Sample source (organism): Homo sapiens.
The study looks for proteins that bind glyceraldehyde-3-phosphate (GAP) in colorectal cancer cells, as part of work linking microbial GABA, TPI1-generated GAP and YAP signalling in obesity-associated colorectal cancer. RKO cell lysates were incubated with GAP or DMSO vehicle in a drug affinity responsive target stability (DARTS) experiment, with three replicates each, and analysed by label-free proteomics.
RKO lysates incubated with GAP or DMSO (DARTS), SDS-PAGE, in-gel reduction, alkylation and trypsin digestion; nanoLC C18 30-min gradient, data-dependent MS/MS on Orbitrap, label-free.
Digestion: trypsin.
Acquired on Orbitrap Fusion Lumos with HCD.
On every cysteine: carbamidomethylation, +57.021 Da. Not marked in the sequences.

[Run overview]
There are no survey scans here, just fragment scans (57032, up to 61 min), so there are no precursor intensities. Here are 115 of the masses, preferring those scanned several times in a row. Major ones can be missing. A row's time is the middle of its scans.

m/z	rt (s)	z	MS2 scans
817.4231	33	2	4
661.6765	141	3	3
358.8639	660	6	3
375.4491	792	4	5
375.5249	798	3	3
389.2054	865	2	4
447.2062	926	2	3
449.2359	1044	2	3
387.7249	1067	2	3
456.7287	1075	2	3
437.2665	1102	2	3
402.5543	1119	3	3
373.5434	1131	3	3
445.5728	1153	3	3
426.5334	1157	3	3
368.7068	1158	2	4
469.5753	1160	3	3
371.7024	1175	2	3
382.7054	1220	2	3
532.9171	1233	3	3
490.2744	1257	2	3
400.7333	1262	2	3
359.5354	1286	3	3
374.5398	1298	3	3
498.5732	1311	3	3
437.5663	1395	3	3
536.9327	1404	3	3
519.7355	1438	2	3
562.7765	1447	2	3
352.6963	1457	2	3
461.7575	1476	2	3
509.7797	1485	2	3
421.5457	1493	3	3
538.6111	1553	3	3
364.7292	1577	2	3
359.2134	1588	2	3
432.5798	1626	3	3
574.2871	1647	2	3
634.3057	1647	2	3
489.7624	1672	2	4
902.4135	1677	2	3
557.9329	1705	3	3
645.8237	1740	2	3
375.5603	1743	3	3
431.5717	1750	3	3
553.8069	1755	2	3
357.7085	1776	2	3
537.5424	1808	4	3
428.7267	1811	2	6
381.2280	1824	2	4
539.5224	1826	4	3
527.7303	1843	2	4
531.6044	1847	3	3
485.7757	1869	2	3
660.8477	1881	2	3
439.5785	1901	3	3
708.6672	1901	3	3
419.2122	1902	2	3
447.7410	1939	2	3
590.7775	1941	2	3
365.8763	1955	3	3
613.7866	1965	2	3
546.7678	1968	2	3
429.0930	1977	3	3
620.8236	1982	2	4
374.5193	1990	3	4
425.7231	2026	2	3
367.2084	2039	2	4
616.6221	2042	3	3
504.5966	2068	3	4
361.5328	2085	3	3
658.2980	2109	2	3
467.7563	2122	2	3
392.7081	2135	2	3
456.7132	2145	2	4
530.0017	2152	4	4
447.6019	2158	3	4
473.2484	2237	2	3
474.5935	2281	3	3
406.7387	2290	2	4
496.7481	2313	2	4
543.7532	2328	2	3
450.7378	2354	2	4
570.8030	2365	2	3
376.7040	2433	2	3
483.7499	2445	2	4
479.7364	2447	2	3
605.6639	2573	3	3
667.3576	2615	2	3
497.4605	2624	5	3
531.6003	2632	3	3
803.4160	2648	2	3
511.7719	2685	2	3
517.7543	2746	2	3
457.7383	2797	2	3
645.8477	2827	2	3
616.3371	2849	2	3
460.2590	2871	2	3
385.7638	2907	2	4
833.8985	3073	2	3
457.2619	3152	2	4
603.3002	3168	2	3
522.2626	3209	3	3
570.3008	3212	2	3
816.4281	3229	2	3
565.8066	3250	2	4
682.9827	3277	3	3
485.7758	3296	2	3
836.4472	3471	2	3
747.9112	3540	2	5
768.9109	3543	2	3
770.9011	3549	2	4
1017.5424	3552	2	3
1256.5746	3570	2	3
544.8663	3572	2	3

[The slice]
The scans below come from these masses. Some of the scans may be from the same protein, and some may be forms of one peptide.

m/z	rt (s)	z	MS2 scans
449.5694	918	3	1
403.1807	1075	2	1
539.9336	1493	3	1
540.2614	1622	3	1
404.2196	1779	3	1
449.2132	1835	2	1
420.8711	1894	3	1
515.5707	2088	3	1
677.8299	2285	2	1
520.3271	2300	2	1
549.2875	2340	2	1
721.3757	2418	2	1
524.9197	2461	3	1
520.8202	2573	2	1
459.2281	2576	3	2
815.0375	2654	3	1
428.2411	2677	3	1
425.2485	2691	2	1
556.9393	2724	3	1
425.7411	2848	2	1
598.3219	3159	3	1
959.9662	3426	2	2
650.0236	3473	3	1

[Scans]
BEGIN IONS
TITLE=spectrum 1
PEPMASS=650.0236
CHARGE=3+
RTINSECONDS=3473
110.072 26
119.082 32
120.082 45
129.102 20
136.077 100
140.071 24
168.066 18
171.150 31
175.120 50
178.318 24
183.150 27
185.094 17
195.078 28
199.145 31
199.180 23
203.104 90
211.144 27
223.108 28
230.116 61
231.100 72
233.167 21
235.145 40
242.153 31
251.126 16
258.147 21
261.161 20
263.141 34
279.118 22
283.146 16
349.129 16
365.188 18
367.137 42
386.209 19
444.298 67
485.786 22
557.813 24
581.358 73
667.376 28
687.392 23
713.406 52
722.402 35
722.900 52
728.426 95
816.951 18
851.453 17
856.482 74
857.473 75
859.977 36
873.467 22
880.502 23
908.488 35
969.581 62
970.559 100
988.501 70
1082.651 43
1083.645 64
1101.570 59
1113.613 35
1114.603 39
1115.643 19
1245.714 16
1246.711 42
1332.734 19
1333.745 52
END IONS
Explained peaks: 175.120 = y1 +R; 444.298 = y4 +GLV; 581.358 = y5 +H; 728.426 = y6 +F; 857.473 = y7 +Q(deam); 970.559 = y8 +L; 485.786 = y8(2+); 1083.645 = y9 +L; 1246.711 = y10 +Y; 1333.745 = y11 +S; 667.376 = y11(2+); 859.977 = y15(2+); 230.116 = b2 +TQ; 722.402 = y12-H2O(2+); 258.147 = internal-SGL; 386.209 = internal-QSGL; 110.072 = Imm-H; 120.082 = Imm-F; 136.077 = Imm-Y; 722.900 = y12-H2O(2+) isotope
Potential peptides: {"TQSGLQSYLLQ(deam)FHGLVR": "98%"}

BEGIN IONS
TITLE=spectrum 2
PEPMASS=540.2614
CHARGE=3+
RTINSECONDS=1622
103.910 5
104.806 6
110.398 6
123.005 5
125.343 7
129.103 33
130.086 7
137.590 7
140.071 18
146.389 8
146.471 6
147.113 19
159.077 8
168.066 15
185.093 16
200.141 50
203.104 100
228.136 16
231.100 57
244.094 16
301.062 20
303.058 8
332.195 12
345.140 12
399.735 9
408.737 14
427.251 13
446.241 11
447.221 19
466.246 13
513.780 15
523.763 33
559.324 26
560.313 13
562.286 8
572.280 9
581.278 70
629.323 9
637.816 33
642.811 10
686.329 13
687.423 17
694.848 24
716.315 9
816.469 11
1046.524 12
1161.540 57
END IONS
Explained peaks: 147.113 = y1 +K; 332.195 = y3 +NA; 446.241 = y4 +N; 559.324 = y5 +L; 687.423 = y6 +K; 816.469 = y7 +E; 408.737 = y7(2+); 466.246 = y8(2+) +D; 1046.524 = y9 +D; 523.763 = y9(2+); 1161.540 = y10 +N(deam); 581.278 = y10(2+); 637.816 = y11(2+) +L; 694.848 = y12(2+) +N; 231.100 = b2 +TE; 345.140 = b3 +N; 129.103 = y1-H2O; 130.086 = y1-NH3; 200.141 = y2-H2O; 399.735 = y7-H2O(2+); 572.280 = y10-H2O(2+); 686.329 = y12-NH3(2+); 203.104 = a2; 228.136 = internal-NL; 244.094 = internal-EN
Potential peptides: {"TENLN(deam)DDEKLNNAK": "99%"}

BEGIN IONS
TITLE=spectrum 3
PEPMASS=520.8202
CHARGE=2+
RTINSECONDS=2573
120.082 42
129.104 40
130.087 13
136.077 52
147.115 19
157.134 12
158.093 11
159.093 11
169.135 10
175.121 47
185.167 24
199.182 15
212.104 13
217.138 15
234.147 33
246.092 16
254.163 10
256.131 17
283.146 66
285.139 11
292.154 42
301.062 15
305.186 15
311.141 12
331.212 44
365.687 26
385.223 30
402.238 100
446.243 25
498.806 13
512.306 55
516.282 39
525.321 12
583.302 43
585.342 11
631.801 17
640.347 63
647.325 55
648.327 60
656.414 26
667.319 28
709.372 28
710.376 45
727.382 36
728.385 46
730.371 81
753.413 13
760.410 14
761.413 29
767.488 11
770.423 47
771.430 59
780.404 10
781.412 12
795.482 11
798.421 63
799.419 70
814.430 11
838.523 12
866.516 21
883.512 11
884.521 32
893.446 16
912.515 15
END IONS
Explained peaks: 175.121 = y1 +R; 656.414 = y6; 884.521 = y8 +LN(deam); 385.223 = b3 +RLN(deam); 585.342 = b5 +VT; 795.482 = b7 +PL; 866.516 = b8 +A; 158.093 = y1-NH3; 767.488 = a7; 838.523 = a8; 512.306 = parent-NH3(2+)
Potential peptides: {"RLN(deam)VTPLAR": "80%"}

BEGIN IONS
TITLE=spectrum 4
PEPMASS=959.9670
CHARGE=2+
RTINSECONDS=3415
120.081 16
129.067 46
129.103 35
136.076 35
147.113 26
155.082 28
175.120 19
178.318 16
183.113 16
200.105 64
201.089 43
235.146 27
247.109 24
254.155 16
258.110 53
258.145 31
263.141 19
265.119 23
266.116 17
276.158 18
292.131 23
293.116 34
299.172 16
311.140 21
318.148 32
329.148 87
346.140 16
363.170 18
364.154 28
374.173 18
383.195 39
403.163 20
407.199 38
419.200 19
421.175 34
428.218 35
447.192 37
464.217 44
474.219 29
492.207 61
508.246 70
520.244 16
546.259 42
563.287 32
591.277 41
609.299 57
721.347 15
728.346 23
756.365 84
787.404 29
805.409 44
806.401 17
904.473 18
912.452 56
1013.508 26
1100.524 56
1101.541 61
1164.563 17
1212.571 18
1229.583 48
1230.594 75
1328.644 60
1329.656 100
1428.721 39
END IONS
Explained peaks: 147.113 = y1 +K; 276.158 = y2 +E; 407.199 = y3 +M; 508.246 = y4 +T; 609.299 = y5 +T; 756.365 = y6 +F; 912.452 = y8 +GV; 1013.508 = y9 +T; 1100.524 = y10 +S; 1229.583 = y11 +E; 1328.644 = y12 +V; 129.067 = b2 +AG; 200.105 = b3 +A; 329.148 = b4 +E; 492.207 = b5 +Y; 591.277 = b6 +V; 129.103 = y1-H2O; 258.145 = y2-H2O; 1212.571 = y11-NH3; 311.140 = b4-H2O; 464.217 = a5; 563.287 = a6; 201.089 = internal-AE; 235.146 = internal-YV-CO; 258.110 = internal-GAE; 263.141 = internal-YV; 265.119 = internal-EY-CO; 293.116 = internal-EY; 346.140 = internal-AEY-H2O; 364.154 = internal-AEY; 421.175 = internal-GAEY; 120.081 = Imm-F; 136.076 = Imm-Y
Potential peptides: {"AGAEYVVESTGVFTTMEK": "99%"}

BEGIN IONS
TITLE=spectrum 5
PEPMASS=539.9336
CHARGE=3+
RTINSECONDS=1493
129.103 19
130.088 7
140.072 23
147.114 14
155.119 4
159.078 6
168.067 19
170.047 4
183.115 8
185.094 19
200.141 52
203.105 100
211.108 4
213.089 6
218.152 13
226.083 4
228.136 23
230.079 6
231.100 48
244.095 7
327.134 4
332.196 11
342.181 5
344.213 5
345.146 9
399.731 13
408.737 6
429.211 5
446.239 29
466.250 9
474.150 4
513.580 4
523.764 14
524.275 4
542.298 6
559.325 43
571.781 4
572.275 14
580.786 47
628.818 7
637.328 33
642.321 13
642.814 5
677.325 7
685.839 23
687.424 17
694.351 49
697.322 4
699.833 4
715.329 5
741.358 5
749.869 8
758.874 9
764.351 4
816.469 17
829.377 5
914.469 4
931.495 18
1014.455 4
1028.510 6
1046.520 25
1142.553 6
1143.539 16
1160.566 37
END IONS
Relative to scan 2, the neutral mass is about 0.98 Da lighter. Recurring here: that scan's y4, y5, y6, y7, y7(2+), y8(2+), y9 and y9(2+). Shifted by that mass, divided by the ion's charge: scan 2's y10 to 1160.566, y10(2+) to 580.786, y11(2+) to 637.328, y12(2+) to 694.351.
Explained peaks: 147.114 = y1 +K; 218.152 = y2 +A; 332.196 = y3 +N; 446.239 = y4 +N; 559.325 = y5 +L; 687.424 = y6 +K; 344.213 = y6(2+); 816.469 = y7 +E; 408.737 = y7(2+); 931.495 = y8 +D; 466.250 = y8(2+); 1046.520 = y9 +D; 523.764 = y9(2+); 1160.566 = y10 +N; 580.786 = y10(2+); 637.328 = y11(2+) +L; 694.351 = y12(2+) +N; 758.874 = y13(2+) +E; 231.100 = b2 +TE; 345.146 = b3 +N; 572.275 = b5 +LN; 129.103 = y1-H2O; 130.088 = y1-NH3; 200.141 = y2-H2O; 429.211 = y4-NH3; 542.298 = y5-NH3; 399.731 = y7-H2O(2+); 914.469 = y8-NH3; 1028.510 = y9-H2O; 1142.553 = y10-H2O; 1143.539 = y10-NH3; 571.781 = y10-H2O(2+); 628.818 = y11-NH3(2+); 685.839 = y12-NH3(2+); 749.869 = y13-H2O(2+); 213.089 = b2-H2O; 327.134 = b3-H2O; 203.105 = a2; 226.083 = internal-EN-H2O; 228.136 = internal-NL; 230.079 = internal-ND; 244.095 = internal-EN; 342.181 = internal-NLN; 474.150 = internal-NDDE
Potential peptides: {"TENLNDDEKLNNAK": "99%"}

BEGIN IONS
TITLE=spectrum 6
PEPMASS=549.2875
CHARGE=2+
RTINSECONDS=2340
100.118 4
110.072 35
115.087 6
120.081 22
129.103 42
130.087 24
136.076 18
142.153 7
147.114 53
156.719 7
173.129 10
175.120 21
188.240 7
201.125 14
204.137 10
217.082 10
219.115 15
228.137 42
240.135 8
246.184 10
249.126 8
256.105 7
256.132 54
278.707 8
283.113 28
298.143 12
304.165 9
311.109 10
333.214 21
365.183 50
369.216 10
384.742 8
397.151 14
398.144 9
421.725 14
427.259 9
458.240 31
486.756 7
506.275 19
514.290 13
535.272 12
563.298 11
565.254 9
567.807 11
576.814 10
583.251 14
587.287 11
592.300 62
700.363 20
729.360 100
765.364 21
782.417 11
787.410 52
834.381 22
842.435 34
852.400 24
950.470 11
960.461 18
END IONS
Explained peaks: 147.114 = y1 +K; 246.184 = y2 +V; 333.214 = y3 +S; 535.272 = y5 +SD; 592.300 = y6 +G; 729.360 = y7 +H; 365.183 = y7(2+); 842.435 = y8 +I; 421.725 = y8(2+); 256.132 = b2 +(fo)-NI; 369.216 = b3 +I; 506.275 = b4 +H; 563.298 = b5 +G; 765.364 = b7 +SD; 852.400 = b8 +S; 129.103 = y1-H2O; 130.087 = y1-NH3; 834.381 = b8-H2O; 228.137 = a2; 397.151 = internal-HGSD; 110.072 = Imm-H
Potential peptides: {"(fo)-NIIHGSDSVK": "90%"}

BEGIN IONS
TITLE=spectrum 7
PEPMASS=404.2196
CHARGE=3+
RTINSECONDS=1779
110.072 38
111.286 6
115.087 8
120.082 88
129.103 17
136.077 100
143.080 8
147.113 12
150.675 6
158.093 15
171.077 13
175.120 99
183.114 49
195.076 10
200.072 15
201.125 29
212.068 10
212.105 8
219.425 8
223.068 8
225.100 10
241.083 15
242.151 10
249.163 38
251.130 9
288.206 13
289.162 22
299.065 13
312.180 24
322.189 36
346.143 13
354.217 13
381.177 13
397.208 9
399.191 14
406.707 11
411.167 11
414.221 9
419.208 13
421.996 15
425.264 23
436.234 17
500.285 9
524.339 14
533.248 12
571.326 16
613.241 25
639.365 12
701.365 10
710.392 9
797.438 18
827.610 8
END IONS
Explained peaks: 175.120 = y1 +R; 312.180 = y2 +H; 425.264 = y3 +L; 524.339 = y4 +V; 639.365 = y5 +N(deam); 710.392 = y6 +A; 797.438 = y7 +S; 414.221 = b3 +YIH; 251.130 = b4(2+) +S; 158.093 = y1-NH3; 249.163 = a2; 411.167 = internal-HSAN(deam); 110.072 = Imm-H; 136.077 = Imm-Y
Potential peptides: {"YIHSAN(deam)VLHR": "99%"}

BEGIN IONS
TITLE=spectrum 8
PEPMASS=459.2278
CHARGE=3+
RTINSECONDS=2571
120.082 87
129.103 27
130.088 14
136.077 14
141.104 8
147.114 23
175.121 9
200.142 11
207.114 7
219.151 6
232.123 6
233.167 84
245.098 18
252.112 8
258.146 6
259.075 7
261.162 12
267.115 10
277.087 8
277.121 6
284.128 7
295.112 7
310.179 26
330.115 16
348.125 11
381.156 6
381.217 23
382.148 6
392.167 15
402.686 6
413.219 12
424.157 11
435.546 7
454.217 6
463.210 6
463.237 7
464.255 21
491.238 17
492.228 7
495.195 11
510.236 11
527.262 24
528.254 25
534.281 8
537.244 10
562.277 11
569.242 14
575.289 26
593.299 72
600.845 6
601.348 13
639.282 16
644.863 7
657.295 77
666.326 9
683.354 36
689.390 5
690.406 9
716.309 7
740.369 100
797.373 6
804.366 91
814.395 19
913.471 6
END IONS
Explained peaks: 147.114 = y1 +K; 413.219 = y3 +HE; 207.114 = y3(2+); 527.262 = y4 +N; 683.354 = y6 +GV; 814.395 = y7 +M; 913.471 = y8 +V; 435.546 = y11(3+) +PM(ox)F; 463.210 = b4; 562.277 = b5 +V; 129.103 = y1-H2O; 130.088 = y1-NH3; 258.146 = y2-H2O; 510.236 = y4-NH3; 666.326 = y6-NH3; 797.373 = y7-NH3; 141.104 = a2; 534.281 = a5; 381.156 = internal-NHE; 392.167 = internal-PM(ox)F; 491.238 = internal-PM(ox)FV; 120.082 = Imm-F
Potential peptides: {"APM(ox)FVMGVNHEK": "99%"}

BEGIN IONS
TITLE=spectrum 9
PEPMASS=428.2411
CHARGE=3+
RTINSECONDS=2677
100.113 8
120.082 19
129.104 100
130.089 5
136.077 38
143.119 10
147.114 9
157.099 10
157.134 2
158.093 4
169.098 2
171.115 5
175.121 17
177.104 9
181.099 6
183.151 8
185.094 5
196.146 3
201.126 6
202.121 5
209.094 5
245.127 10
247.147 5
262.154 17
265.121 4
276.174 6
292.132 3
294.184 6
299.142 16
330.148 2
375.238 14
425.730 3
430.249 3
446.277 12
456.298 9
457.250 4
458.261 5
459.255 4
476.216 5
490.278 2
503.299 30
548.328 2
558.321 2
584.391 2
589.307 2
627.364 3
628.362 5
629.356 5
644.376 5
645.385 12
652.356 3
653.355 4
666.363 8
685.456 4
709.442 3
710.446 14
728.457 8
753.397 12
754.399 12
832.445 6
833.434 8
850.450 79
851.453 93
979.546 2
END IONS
Explained peaks: 175.121 = y1 +R; 262.154 = y2 +S; 375.238 = y3 +I; 446.277 = y4 +A; 503.299 = y5 +G; 666.363 = y6 +Y; 753.397 = y7 +S; 850.450 = y8 +P; 425.730 = y8(2+); 157.099 = b2 +VG; 158.093 = y1-NH3; 245.127 = y2-NH3; 832.445 = y8-H2O; 129.104 = a2; 276.174 = a3; 185.094 = internal-PS; 201.126 = internal-IS; 292.132 = internal-YGA; 430.249 = internal-GFKP; 476.216 = internal-PSYGA; 589.307 = internal-PSYGAI; 120.082 = Imm-F; 136.077 = Imm-Y; 754.399 = y7 isotope; 851.453 = y8 isotope
Potential peptides: {"VGFKPSYGAISR picked at isotope +1": "90%", "KFVGAANYREK": "5%"}
Another sequence also explains some of the peaks.

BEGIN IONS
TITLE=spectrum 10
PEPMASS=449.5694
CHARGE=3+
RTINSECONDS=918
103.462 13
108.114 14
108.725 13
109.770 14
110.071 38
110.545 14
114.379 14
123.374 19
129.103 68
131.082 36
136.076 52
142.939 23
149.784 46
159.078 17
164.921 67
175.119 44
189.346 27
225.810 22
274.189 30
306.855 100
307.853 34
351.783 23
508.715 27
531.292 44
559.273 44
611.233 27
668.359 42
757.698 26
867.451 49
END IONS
Explained peaks: 175.119 = y1 +R; 274.189 = y2 +V; 531.292 = y4 +QQ(deam); 668.359 = y5 +H; 867.451 = y7 +AQ; 559.273 = y9(2+) +SY; 110.071 = Imm-H; 136.076 = Imm-Y
Potential peptides: {"KTSYAQHQQ(deam)VR": "55%", "KTSYAQHQ(deam)QVR": "45%"}
Too few site-determining ions to place the modification firmly.

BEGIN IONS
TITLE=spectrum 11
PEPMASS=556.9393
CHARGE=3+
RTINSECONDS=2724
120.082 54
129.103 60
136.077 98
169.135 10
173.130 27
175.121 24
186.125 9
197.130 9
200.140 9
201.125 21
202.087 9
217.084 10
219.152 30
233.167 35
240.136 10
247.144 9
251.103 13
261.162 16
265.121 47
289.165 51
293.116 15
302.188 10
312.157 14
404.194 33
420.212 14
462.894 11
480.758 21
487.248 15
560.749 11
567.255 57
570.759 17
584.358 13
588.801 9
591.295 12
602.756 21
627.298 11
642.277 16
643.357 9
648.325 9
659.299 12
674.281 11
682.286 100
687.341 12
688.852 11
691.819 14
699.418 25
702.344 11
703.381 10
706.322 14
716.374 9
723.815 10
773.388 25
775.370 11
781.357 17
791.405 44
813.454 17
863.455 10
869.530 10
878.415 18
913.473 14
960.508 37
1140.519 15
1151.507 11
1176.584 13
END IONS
Explained peaks: 175.121 = y1 +R; 289.165 = y3 +GG; 404.194 = y4 +D; 567.255 = y5 +Y; 682.286 = y6 +D; 781.357 = y7 +V; 878.415 = y8 +P; 1151.507 = y11 +GES; 261.162 = b2 +IF; 791.405 = b7; 687.341 = b6-NH3; 773.388 = b7-H2O; 233.167 = a2; 169.135 = internal-PV-CO; 186.125 = internal-KG; 197.130 = internal-PV; 217.084 = internal-ES; 312.157 = internal-PVD; 120.082 = Imm-F; 136.077 = Imm-Y
Potential peptides: {"IFQ(deam)KGESPVDYDGGR": "95%"}

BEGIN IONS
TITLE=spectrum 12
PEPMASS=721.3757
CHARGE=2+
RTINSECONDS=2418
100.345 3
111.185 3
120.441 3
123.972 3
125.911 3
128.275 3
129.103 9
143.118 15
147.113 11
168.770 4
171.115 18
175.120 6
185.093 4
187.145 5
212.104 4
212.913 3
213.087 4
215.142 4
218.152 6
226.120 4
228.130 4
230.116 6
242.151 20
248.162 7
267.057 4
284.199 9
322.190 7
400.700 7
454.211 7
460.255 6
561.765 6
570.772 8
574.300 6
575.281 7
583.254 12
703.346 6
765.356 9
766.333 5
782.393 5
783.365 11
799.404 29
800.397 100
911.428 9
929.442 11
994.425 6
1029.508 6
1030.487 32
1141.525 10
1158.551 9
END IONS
Explained peaks: 147.113 = y1 +K; 218.152 = y2 +A; 460.255 = y4 +NQ; 574.300 = y5 +N; 703.346 = y6 +Q(deam); 800.397 = y7 +P; 400.700 = y7(2+); 929.442 = y8 +E; 1030.487 = y9 +T; 1158.551 = y10 +Q; 171.115 = b2 +GL; 284.199 = b3 +L; 129.103 = y1-H2O; 783.365 = y7-NH3; 911.428 = y8-H2O; 1141.525 = y10-NH3; 570.772 = y10-H2O(2+); 143.118 = a2; 212.104 = internal-QT-H2O; 230.116 = internal-QT; 242.151 = internal-LQ; 583.254 = internal-PQ(deam)NNQ
Potential peptides: {"GLLQTEPQ(deam)NNQAK": "55%", "GLLQTEPQN(deam)NQAK": "40%"}
Too few site-determining ions to place the modification firmly.

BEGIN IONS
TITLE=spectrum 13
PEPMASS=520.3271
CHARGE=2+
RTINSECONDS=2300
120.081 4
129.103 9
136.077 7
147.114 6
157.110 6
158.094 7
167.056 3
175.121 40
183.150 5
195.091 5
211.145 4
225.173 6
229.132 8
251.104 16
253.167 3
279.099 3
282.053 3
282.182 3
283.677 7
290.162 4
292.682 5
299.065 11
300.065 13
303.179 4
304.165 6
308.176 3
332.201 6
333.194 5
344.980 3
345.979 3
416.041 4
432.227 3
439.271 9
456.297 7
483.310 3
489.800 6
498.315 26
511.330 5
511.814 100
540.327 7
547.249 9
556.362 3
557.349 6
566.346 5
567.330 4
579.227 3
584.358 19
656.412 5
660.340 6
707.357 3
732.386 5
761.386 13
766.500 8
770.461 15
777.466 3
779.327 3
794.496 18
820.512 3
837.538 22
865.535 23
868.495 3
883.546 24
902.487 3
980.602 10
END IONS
Explained peaks: 175.121 = y1 +R; 456.297 = y4 +PLA; 557.349 = y5 +T; 656.412 = y6 +V; 770.461 = y7 +N; 883.546 = y8 +L; 483.310 = b4; 584.358 = b5 +T; 292.682 = b5(2+); 794.496 = b7 +PL; 865.535 = b8 +A; 157.110 = y1-H2O; 158.094 = y1-NH3; 229.132 = y2-NH3; 439.271 = y4-NH3; 540.327 = y5-NH3; 253.167 = b2-NH3; 566.346 = b5-H2O; 567.330 = b5-NH3; 283.677 = b5-H2O(2+); 332.201 = b6-H2O(2+); 777.466 = b7-NH3; 556.362 = a5; 766.500 = a7; 837.538 = a8; 511.814 = parent-NH3(2+); 183.150 = internal-PL-CO; 211.145 = internal-PL; 282.182 = internal-PLA
Potential peptides: {"RLNVTPLAR": "99%"}

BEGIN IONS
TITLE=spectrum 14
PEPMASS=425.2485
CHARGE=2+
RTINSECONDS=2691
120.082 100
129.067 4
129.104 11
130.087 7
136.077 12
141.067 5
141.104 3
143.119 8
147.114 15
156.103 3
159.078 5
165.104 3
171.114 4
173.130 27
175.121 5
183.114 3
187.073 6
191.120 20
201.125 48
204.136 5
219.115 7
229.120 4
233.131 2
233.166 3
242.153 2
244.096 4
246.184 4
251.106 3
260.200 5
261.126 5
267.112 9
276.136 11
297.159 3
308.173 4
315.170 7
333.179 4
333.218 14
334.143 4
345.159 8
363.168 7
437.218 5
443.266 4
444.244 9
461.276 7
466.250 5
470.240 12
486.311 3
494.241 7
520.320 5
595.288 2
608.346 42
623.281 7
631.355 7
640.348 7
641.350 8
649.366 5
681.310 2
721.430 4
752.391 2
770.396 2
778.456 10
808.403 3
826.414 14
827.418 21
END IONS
Explained peaks: 147.114 = y1 +K; 246.184 = y2 +V; 333.218 = y3 +S; 461.276 = y4 +Q; 608.346 = y5 +F; 721.430 = y6 +I; 778.456 = y7 +G; 129.067 = b2 +AG; 242.153 = b3 +I; 129.104 = y1-H2O; 130.087 = y1-NH3; 443.266 = y4-H2O; 297.159 = internal-QSV-H2O; 315.170 = internal-QSV; 345.159 = internal-FQS-H2O; 363.168 = internal-FQS; 120.082 = Imm-F
Potential peptides: {"AGIFQSVK": "99%"}

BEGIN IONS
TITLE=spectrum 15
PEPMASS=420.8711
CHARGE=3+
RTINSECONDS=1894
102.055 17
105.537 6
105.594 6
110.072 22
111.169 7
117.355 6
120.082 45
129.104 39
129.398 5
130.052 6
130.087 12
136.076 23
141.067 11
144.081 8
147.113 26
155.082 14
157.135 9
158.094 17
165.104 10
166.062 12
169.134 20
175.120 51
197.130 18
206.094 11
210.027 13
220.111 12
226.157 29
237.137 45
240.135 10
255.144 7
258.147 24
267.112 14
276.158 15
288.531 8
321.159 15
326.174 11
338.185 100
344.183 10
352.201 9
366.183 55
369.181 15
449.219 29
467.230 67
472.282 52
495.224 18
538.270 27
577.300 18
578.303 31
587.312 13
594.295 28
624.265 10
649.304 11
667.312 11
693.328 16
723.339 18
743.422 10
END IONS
Explained peaks: 175.120 = y1 +R; 338.185 = y2 +Y; 467.230 = y3 +E; 538.270 = y4 +A; 667.312 = y5 +E; 237.137 = b2 +VH; 366.183 = b3 +E; 240.135 = b4(2+) +L; 594.295 = b5 +D; 723.339 = b6 +E; 158.094 = y1-NH3; 321.159 = y2-NH3; 449.219 = y3-H2O; 649.304 = y5-H2O; 267.112 = internal-HE; 495.224 = internal-HELD; 102.055 = Imm-E; 110.072 = Imm-H; 136.076 = Imm-Y
Potential peptides: {"VHELDEAEYR": "99%"}

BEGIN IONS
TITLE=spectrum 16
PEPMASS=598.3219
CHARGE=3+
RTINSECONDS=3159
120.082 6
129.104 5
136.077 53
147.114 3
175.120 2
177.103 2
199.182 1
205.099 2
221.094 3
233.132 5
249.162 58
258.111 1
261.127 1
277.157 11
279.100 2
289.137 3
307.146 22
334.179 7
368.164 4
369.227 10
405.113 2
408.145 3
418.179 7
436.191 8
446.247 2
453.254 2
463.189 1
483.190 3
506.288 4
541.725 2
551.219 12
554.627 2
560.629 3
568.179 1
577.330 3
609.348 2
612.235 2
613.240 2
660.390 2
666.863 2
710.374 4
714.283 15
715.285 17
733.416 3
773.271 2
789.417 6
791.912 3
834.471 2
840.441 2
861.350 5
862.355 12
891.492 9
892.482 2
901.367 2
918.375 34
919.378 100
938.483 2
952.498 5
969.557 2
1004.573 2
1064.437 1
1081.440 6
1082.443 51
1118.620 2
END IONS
Explained peaks: 175.120 = y1 +R; 369.227 = y3 +PP; 506.288 = y4 +H; 577.330 = y5 +A; 733.416 = y7 +GV; 834.471 = y8 +T; 891.492 = y9 +G; 446.247 = y9(2+); 1004.573 = y10 +I; 1118.620 = y11 +N; 609.348 = y12(2+) +V; 666.863 = y13(2+) +D; 710.374 = y14(2+) +S; 791.912 = y15(2+) +Y; 840.441 = y16(2+) +P; 560.629 = y16(3+); 136.077 = Imm-Y
Potential peptides: {"IPYSDVNIGTGVAHPPR": "99%"}
Likely interfering peptide: IYGFYDECK [z=2] - 147.114 = y1; 277.157 = b2; 307.146 = y2; 334.179 = b3; 436.191 = y3; 551.219 = y4; 714.283 = y5; 861.350 = y6; 918.375 = y7; 1081.440 = y8

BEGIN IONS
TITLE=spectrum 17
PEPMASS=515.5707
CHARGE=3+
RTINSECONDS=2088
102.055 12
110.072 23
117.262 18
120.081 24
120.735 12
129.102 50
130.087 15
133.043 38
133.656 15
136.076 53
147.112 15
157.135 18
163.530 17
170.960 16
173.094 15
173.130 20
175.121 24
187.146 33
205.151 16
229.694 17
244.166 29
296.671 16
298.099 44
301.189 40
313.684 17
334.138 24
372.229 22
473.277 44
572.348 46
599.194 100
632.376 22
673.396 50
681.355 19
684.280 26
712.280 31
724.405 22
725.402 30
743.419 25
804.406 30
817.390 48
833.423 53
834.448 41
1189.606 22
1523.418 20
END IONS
Explained peaks: 147.112 = y1 +K; 244.166 = y2 +P; 301.189 = y3 +G; 372.229 = y4 +A; 473.277 = y5 +T; 572.348 = y6 +V; 673.396 = y7 +T; 833.423 = y8 +C; 298.099 = b2 +HC; 599.194 = b5 +EDG; 712.280 = b6 +I; 129.102 = y1-H2O; 130.087 = y1-NH3; 684.280 = a6; 173.094 = internal-TA; 102.055 = Imm-E; 110.072 = Imm-H; 133.043 = Imm-C(cam)
Potential peptides: {"HCEDGICTVTAGPK": "99%"}

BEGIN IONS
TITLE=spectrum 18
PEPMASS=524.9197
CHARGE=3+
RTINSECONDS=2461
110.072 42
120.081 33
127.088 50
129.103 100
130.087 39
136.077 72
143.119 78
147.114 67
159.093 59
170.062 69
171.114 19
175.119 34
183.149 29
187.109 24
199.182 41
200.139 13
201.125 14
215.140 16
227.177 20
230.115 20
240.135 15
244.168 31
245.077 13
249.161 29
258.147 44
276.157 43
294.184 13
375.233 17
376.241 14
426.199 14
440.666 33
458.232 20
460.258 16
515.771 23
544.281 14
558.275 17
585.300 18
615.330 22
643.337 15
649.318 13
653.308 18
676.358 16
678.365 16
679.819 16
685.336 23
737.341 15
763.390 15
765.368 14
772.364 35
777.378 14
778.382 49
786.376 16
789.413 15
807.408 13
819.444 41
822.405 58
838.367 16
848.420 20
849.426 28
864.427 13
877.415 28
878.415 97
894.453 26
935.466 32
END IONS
Explained peaks: 147.114 = y1 +K; 294.184 = y2 +F; 544.281 = y4 +YS; 778.382 = y6 +YA; 458.232 = b4; 129.103 = y1-H2O; 130.087 = y1-NH3; 110.072 = Imm-H; 120.081 = Imm-F; 136.077 = Imm-Y
Potential peptides: {"KDVDEAHYAYSFK": "85%"}

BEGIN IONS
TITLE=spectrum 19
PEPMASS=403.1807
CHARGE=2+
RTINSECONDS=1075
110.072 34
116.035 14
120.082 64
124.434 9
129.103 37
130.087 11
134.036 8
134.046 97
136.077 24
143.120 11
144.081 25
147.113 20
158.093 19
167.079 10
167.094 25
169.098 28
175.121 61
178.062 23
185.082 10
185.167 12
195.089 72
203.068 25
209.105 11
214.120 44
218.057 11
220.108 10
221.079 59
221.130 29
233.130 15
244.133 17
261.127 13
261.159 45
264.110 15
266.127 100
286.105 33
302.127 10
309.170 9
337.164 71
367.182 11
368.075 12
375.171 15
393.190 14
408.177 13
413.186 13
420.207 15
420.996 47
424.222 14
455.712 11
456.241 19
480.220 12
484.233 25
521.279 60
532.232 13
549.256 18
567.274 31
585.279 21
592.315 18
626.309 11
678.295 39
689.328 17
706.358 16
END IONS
Explained peaks: 134.046 = y1 +D; 221.079 = y2 +S; 195.089 = b2 +GH; 266.127 = b3 +A; 337.164 = b4 +A; 484.233 = b5 +F; 585.279 = b6 +T; 116.035 = y1-H2O; 203.068 = y2-H2O; 567.274 = b6-H2O; 167.094 = a2; 309.170 = a4; 456.241 = a5; 110.072 = Imm-H; 120.082 = Imm-F
Potential peptides: {"GHAAFTSD": "99%"}

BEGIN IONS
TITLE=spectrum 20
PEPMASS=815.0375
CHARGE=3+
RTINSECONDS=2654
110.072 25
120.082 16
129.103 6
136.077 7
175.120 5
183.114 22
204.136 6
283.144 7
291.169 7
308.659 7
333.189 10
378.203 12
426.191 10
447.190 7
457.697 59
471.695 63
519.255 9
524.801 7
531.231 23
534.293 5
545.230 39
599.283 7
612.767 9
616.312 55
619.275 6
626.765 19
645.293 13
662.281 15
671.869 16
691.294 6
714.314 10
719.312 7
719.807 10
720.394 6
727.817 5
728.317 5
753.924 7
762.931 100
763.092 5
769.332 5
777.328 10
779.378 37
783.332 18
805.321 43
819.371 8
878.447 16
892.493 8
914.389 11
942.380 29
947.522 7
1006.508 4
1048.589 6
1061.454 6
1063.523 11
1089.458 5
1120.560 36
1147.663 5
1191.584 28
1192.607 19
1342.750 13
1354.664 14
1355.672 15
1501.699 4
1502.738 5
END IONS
Explained peaks: 175.120 = y1 +R; 333.189 = y3 +AS; 519.255 = y5 +GE; 616.312 = y6 +P; 308.659 = y6(2+); 779.378 = y7 +Y; 878.447 = y8 +V; 1006.508 = y9 +Q; 1063.523 = y10 +G; 1120.560 = y11 +G; 1191.584 = y12 +A; 1354.664 = y13 +Y; 1501.699 = y14 +F; 645.293 = b5; 805.321 = b6 +C; 942.380 = b7 +H; 471.695 = b7(2+); 1089.458 = b8 +F; 545.230 = b8(2+); 626.765 = b9(2+) +Y; 662.281 = b10(2+) +A; 719.312 = b12(2+) +GG; 783.332 = b13(2+) +Q; 914.389 = b15(2+) +VY; 599.283 = y6-NH3; 777.328 = a6; 1061.454 = a8; 447.190 = internal-YPGE; 110.072 = Imm-H; 120.082 = Imm-F; 136.077 = Imm-Y; 719.807 = b12(2+) isotope; 1355.672 = y13 isotope
Potential peptides: {"TREEECHFYAGGQVYPGEASR": "99%"}

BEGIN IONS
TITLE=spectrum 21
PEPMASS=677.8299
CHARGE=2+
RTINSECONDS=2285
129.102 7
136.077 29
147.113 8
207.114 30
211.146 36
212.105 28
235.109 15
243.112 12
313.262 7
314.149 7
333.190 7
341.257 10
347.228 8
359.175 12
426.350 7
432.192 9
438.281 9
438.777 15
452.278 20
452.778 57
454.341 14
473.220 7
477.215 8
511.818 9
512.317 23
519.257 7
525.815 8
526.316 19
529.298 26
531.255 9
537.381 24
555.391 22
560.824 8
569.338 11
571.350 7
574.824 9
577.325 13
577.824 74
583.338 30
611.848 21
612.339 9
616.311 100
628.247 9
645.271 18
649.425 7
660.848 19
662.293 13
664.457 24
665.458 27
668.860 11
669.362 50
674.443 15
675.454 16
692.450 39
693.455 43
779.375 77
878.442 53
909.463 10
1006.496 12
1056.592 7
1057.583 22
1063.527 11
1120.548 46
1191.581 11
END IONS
Compared with scan 20, this peptide measures about 1088.45 Da lighter. Recurring here: scan 20's y5, y6, y7, y8, y9, y10, y11 and y12.
Explained peaks: 333.190 = y3 +ASR; 519.257 = y5 +GE; 616.311 = y6 +P; 779.375 = y7 +Y; 878.442 = y8 +V; 1006.496 = y9 +Q; 1063.527 = y10 +G; 1120.548 = y11 +G; 1191.581 = y12 +A; 235.109 = b2 +YA; 477.215 = b5 +GGQ; 207.114 = a2; 243.112 = internal-GGQ; 314.149 = internal-AGGQ; 136.077 = Imm-Y
Potential peptides: {"YAGGQVYPGEASR": "99%"}

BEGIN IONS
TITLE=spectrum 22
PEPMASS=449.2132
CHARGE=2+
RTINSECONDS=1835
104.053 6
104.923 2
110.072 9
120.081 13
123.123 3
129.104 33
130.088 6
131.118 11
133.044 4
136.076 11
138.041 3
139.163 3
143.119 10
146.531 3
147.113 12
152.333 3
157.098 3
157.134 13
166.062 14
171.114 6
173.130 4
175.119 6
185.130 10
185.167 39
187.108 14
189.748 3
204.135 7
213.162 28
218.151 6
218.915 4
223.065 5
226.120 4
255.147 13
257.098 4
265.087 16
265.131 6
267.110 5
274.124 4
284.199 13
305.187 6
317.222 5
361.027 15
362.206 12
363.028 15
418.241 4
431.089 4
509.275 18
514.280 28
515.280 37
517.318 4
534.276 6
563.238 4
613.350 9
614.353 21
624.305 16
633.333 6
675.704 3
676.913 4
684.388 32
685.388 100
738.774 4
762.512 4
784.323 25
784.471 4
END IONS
Explained peaks: 147.113 = y1 +K; 218.151 = y2 +A; 305.187 = y3 +S; 362.206 = y4 +G; 509.275 = y5 +F; 624.305 = y6 +D; 274.124 = b2 +LC; 129.104 = y1-H2O; 130.088 = y1-NH3; 120.081 = Imm-F; 133.044 = Imm-C(cam)
Potential peptides: {"LCDFGSAK": "99%"}

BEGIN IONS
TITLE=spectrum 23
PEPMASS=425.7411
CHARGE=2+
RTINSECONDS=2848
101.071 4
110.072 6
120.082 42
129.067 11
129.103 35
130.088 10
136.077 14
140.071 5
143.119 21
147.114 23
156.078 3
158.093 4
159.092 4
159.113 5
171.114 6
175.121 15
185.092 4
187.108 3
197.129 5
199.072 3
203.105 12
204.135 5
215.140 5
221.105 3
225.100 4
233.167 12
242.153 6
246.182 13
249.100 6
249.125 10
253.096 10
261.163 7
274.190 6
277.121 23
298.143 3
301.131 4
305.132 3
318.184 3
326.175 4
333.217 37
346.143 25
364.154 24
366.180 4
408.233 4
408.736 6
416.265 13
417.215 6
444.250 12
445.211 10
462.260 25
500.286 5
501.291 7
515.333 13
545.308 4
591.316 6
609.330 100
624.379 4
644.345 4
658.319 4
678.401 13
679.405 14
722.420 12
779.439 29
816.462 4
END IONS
Relative to scan 14, this peptide measures about 0.99 Da heavier. The peaks in common include scan 14's b2, b3, y1, y2 and y3. Moved by the same mass: that scan's y4 to 462.260, y5 to 609.330, y6 to 722.420, y7 to 779.439.
Explained peaks: 147.114 = y1 +K; 246.182 = y2 +V; 333.217 = y3 +S; 462.260 = y4 +Q(deam); 609.330 = y5 +F; 722.420 = y6 +I; 779.439 = y7 +G; 129.067 = b2 +AG; 242.153 = b3 +I; 129.103 = y1-H2O; 130.088 = y1-NH3; 444.250 = y4-H2O; 591.316 = y5-H2O; 101.071 = a2; 143.119 = internal-GI-CO; 159.113 = internal-SV-CO; 171.114 = internal-GI; 187.108 = internal-SV; 233.167 = internal-IF-CO; 249.125 = internal-FQ(deam)-CO; 261.163 = internal-IF; 277.121 = internal-FQ(deam); 318.184 = internal-GIF; 346.143 = internal-FQ(deam)S-H2O; 364.154 = internal-FQ(deam)S; 120.082 = Imm-F
Potential peptides: {"AGIFQ(deam)SVK": "99%"}

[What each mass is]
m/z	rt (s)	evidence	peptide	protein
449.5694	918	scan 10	KTSYAQHQQ(deam)VR (site uncertain)	RPS3A
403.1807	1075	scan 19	GHAAFTSD	GSR
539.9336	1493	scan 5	TENLNDDEKLNNAK	LCP1
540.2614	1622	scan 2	TENLN(deam)DDEKLNNAK	LCP1
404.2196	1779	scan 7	YIHSAN(deam)VLHR	MAPK1 (or a close relative)
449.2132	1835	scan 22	LCDFGSAK	GSK3B (or a close relative)
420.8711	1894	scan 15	VHELDEAEYR	PSME1
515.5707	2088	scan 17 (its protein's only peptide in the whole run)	HCEDGICTVTAGPK	NFKB1 (rests on one peptide)
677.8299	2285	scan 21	YAGGQVYPGEASR	PRDX4
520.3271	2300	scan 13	RLNVTPLAR	ACAT1
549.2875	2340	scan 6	(fo)-NIIHGSDSVK	NME2 (or a close relative)
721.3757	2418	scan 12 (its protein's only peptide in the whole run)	GLLQTEPQ(deam)NNQAK (site uncertain)	FIS1 (rests on one peptide)
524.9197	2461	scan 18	KDVDEAHYAYSFK	SUPT6H
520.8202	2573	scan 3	RLN(deam)VTPLAR (uncertain)	ACAT1, if the peptide is right
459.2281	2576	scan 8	APM(ox)FVMGVNHEK	GAPDH
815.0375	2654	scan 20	TREEECHFYAGGQVYPGEASR	PRDX4
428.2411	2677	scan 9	VGFKPSYGAISR picked at isotope +1	-
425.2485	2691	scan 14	AGIFQSVK	COX6C
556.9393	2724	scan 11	IFQ(deam)KGESPVDYDGGR	PDIA6
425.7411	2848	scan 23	AGIFQ(deam)SVK	COX6C
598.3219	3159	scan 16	IPYSDVNIGTGVAHPPR	MAN1B1
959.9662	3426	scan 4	AGAEYVVESTGVFTTMEK	GAPDH
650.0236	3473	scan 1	TQSGLQSYLLQ(deam)FHGLVR	PROCR

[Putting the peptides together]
- Scans 4 and 8: 2 peptides of Glyceraldehyde-3-phosphate dehydrogenase (GAPDH, P04406). These scans cover residues 90-107 and 128-139 of its 335 residues.
- Scans 20 and 21: 2 peptides of Peroxiredoxin-4 (PRDX4, Q13162). These scans cover residues 46-66 of its 271 residues.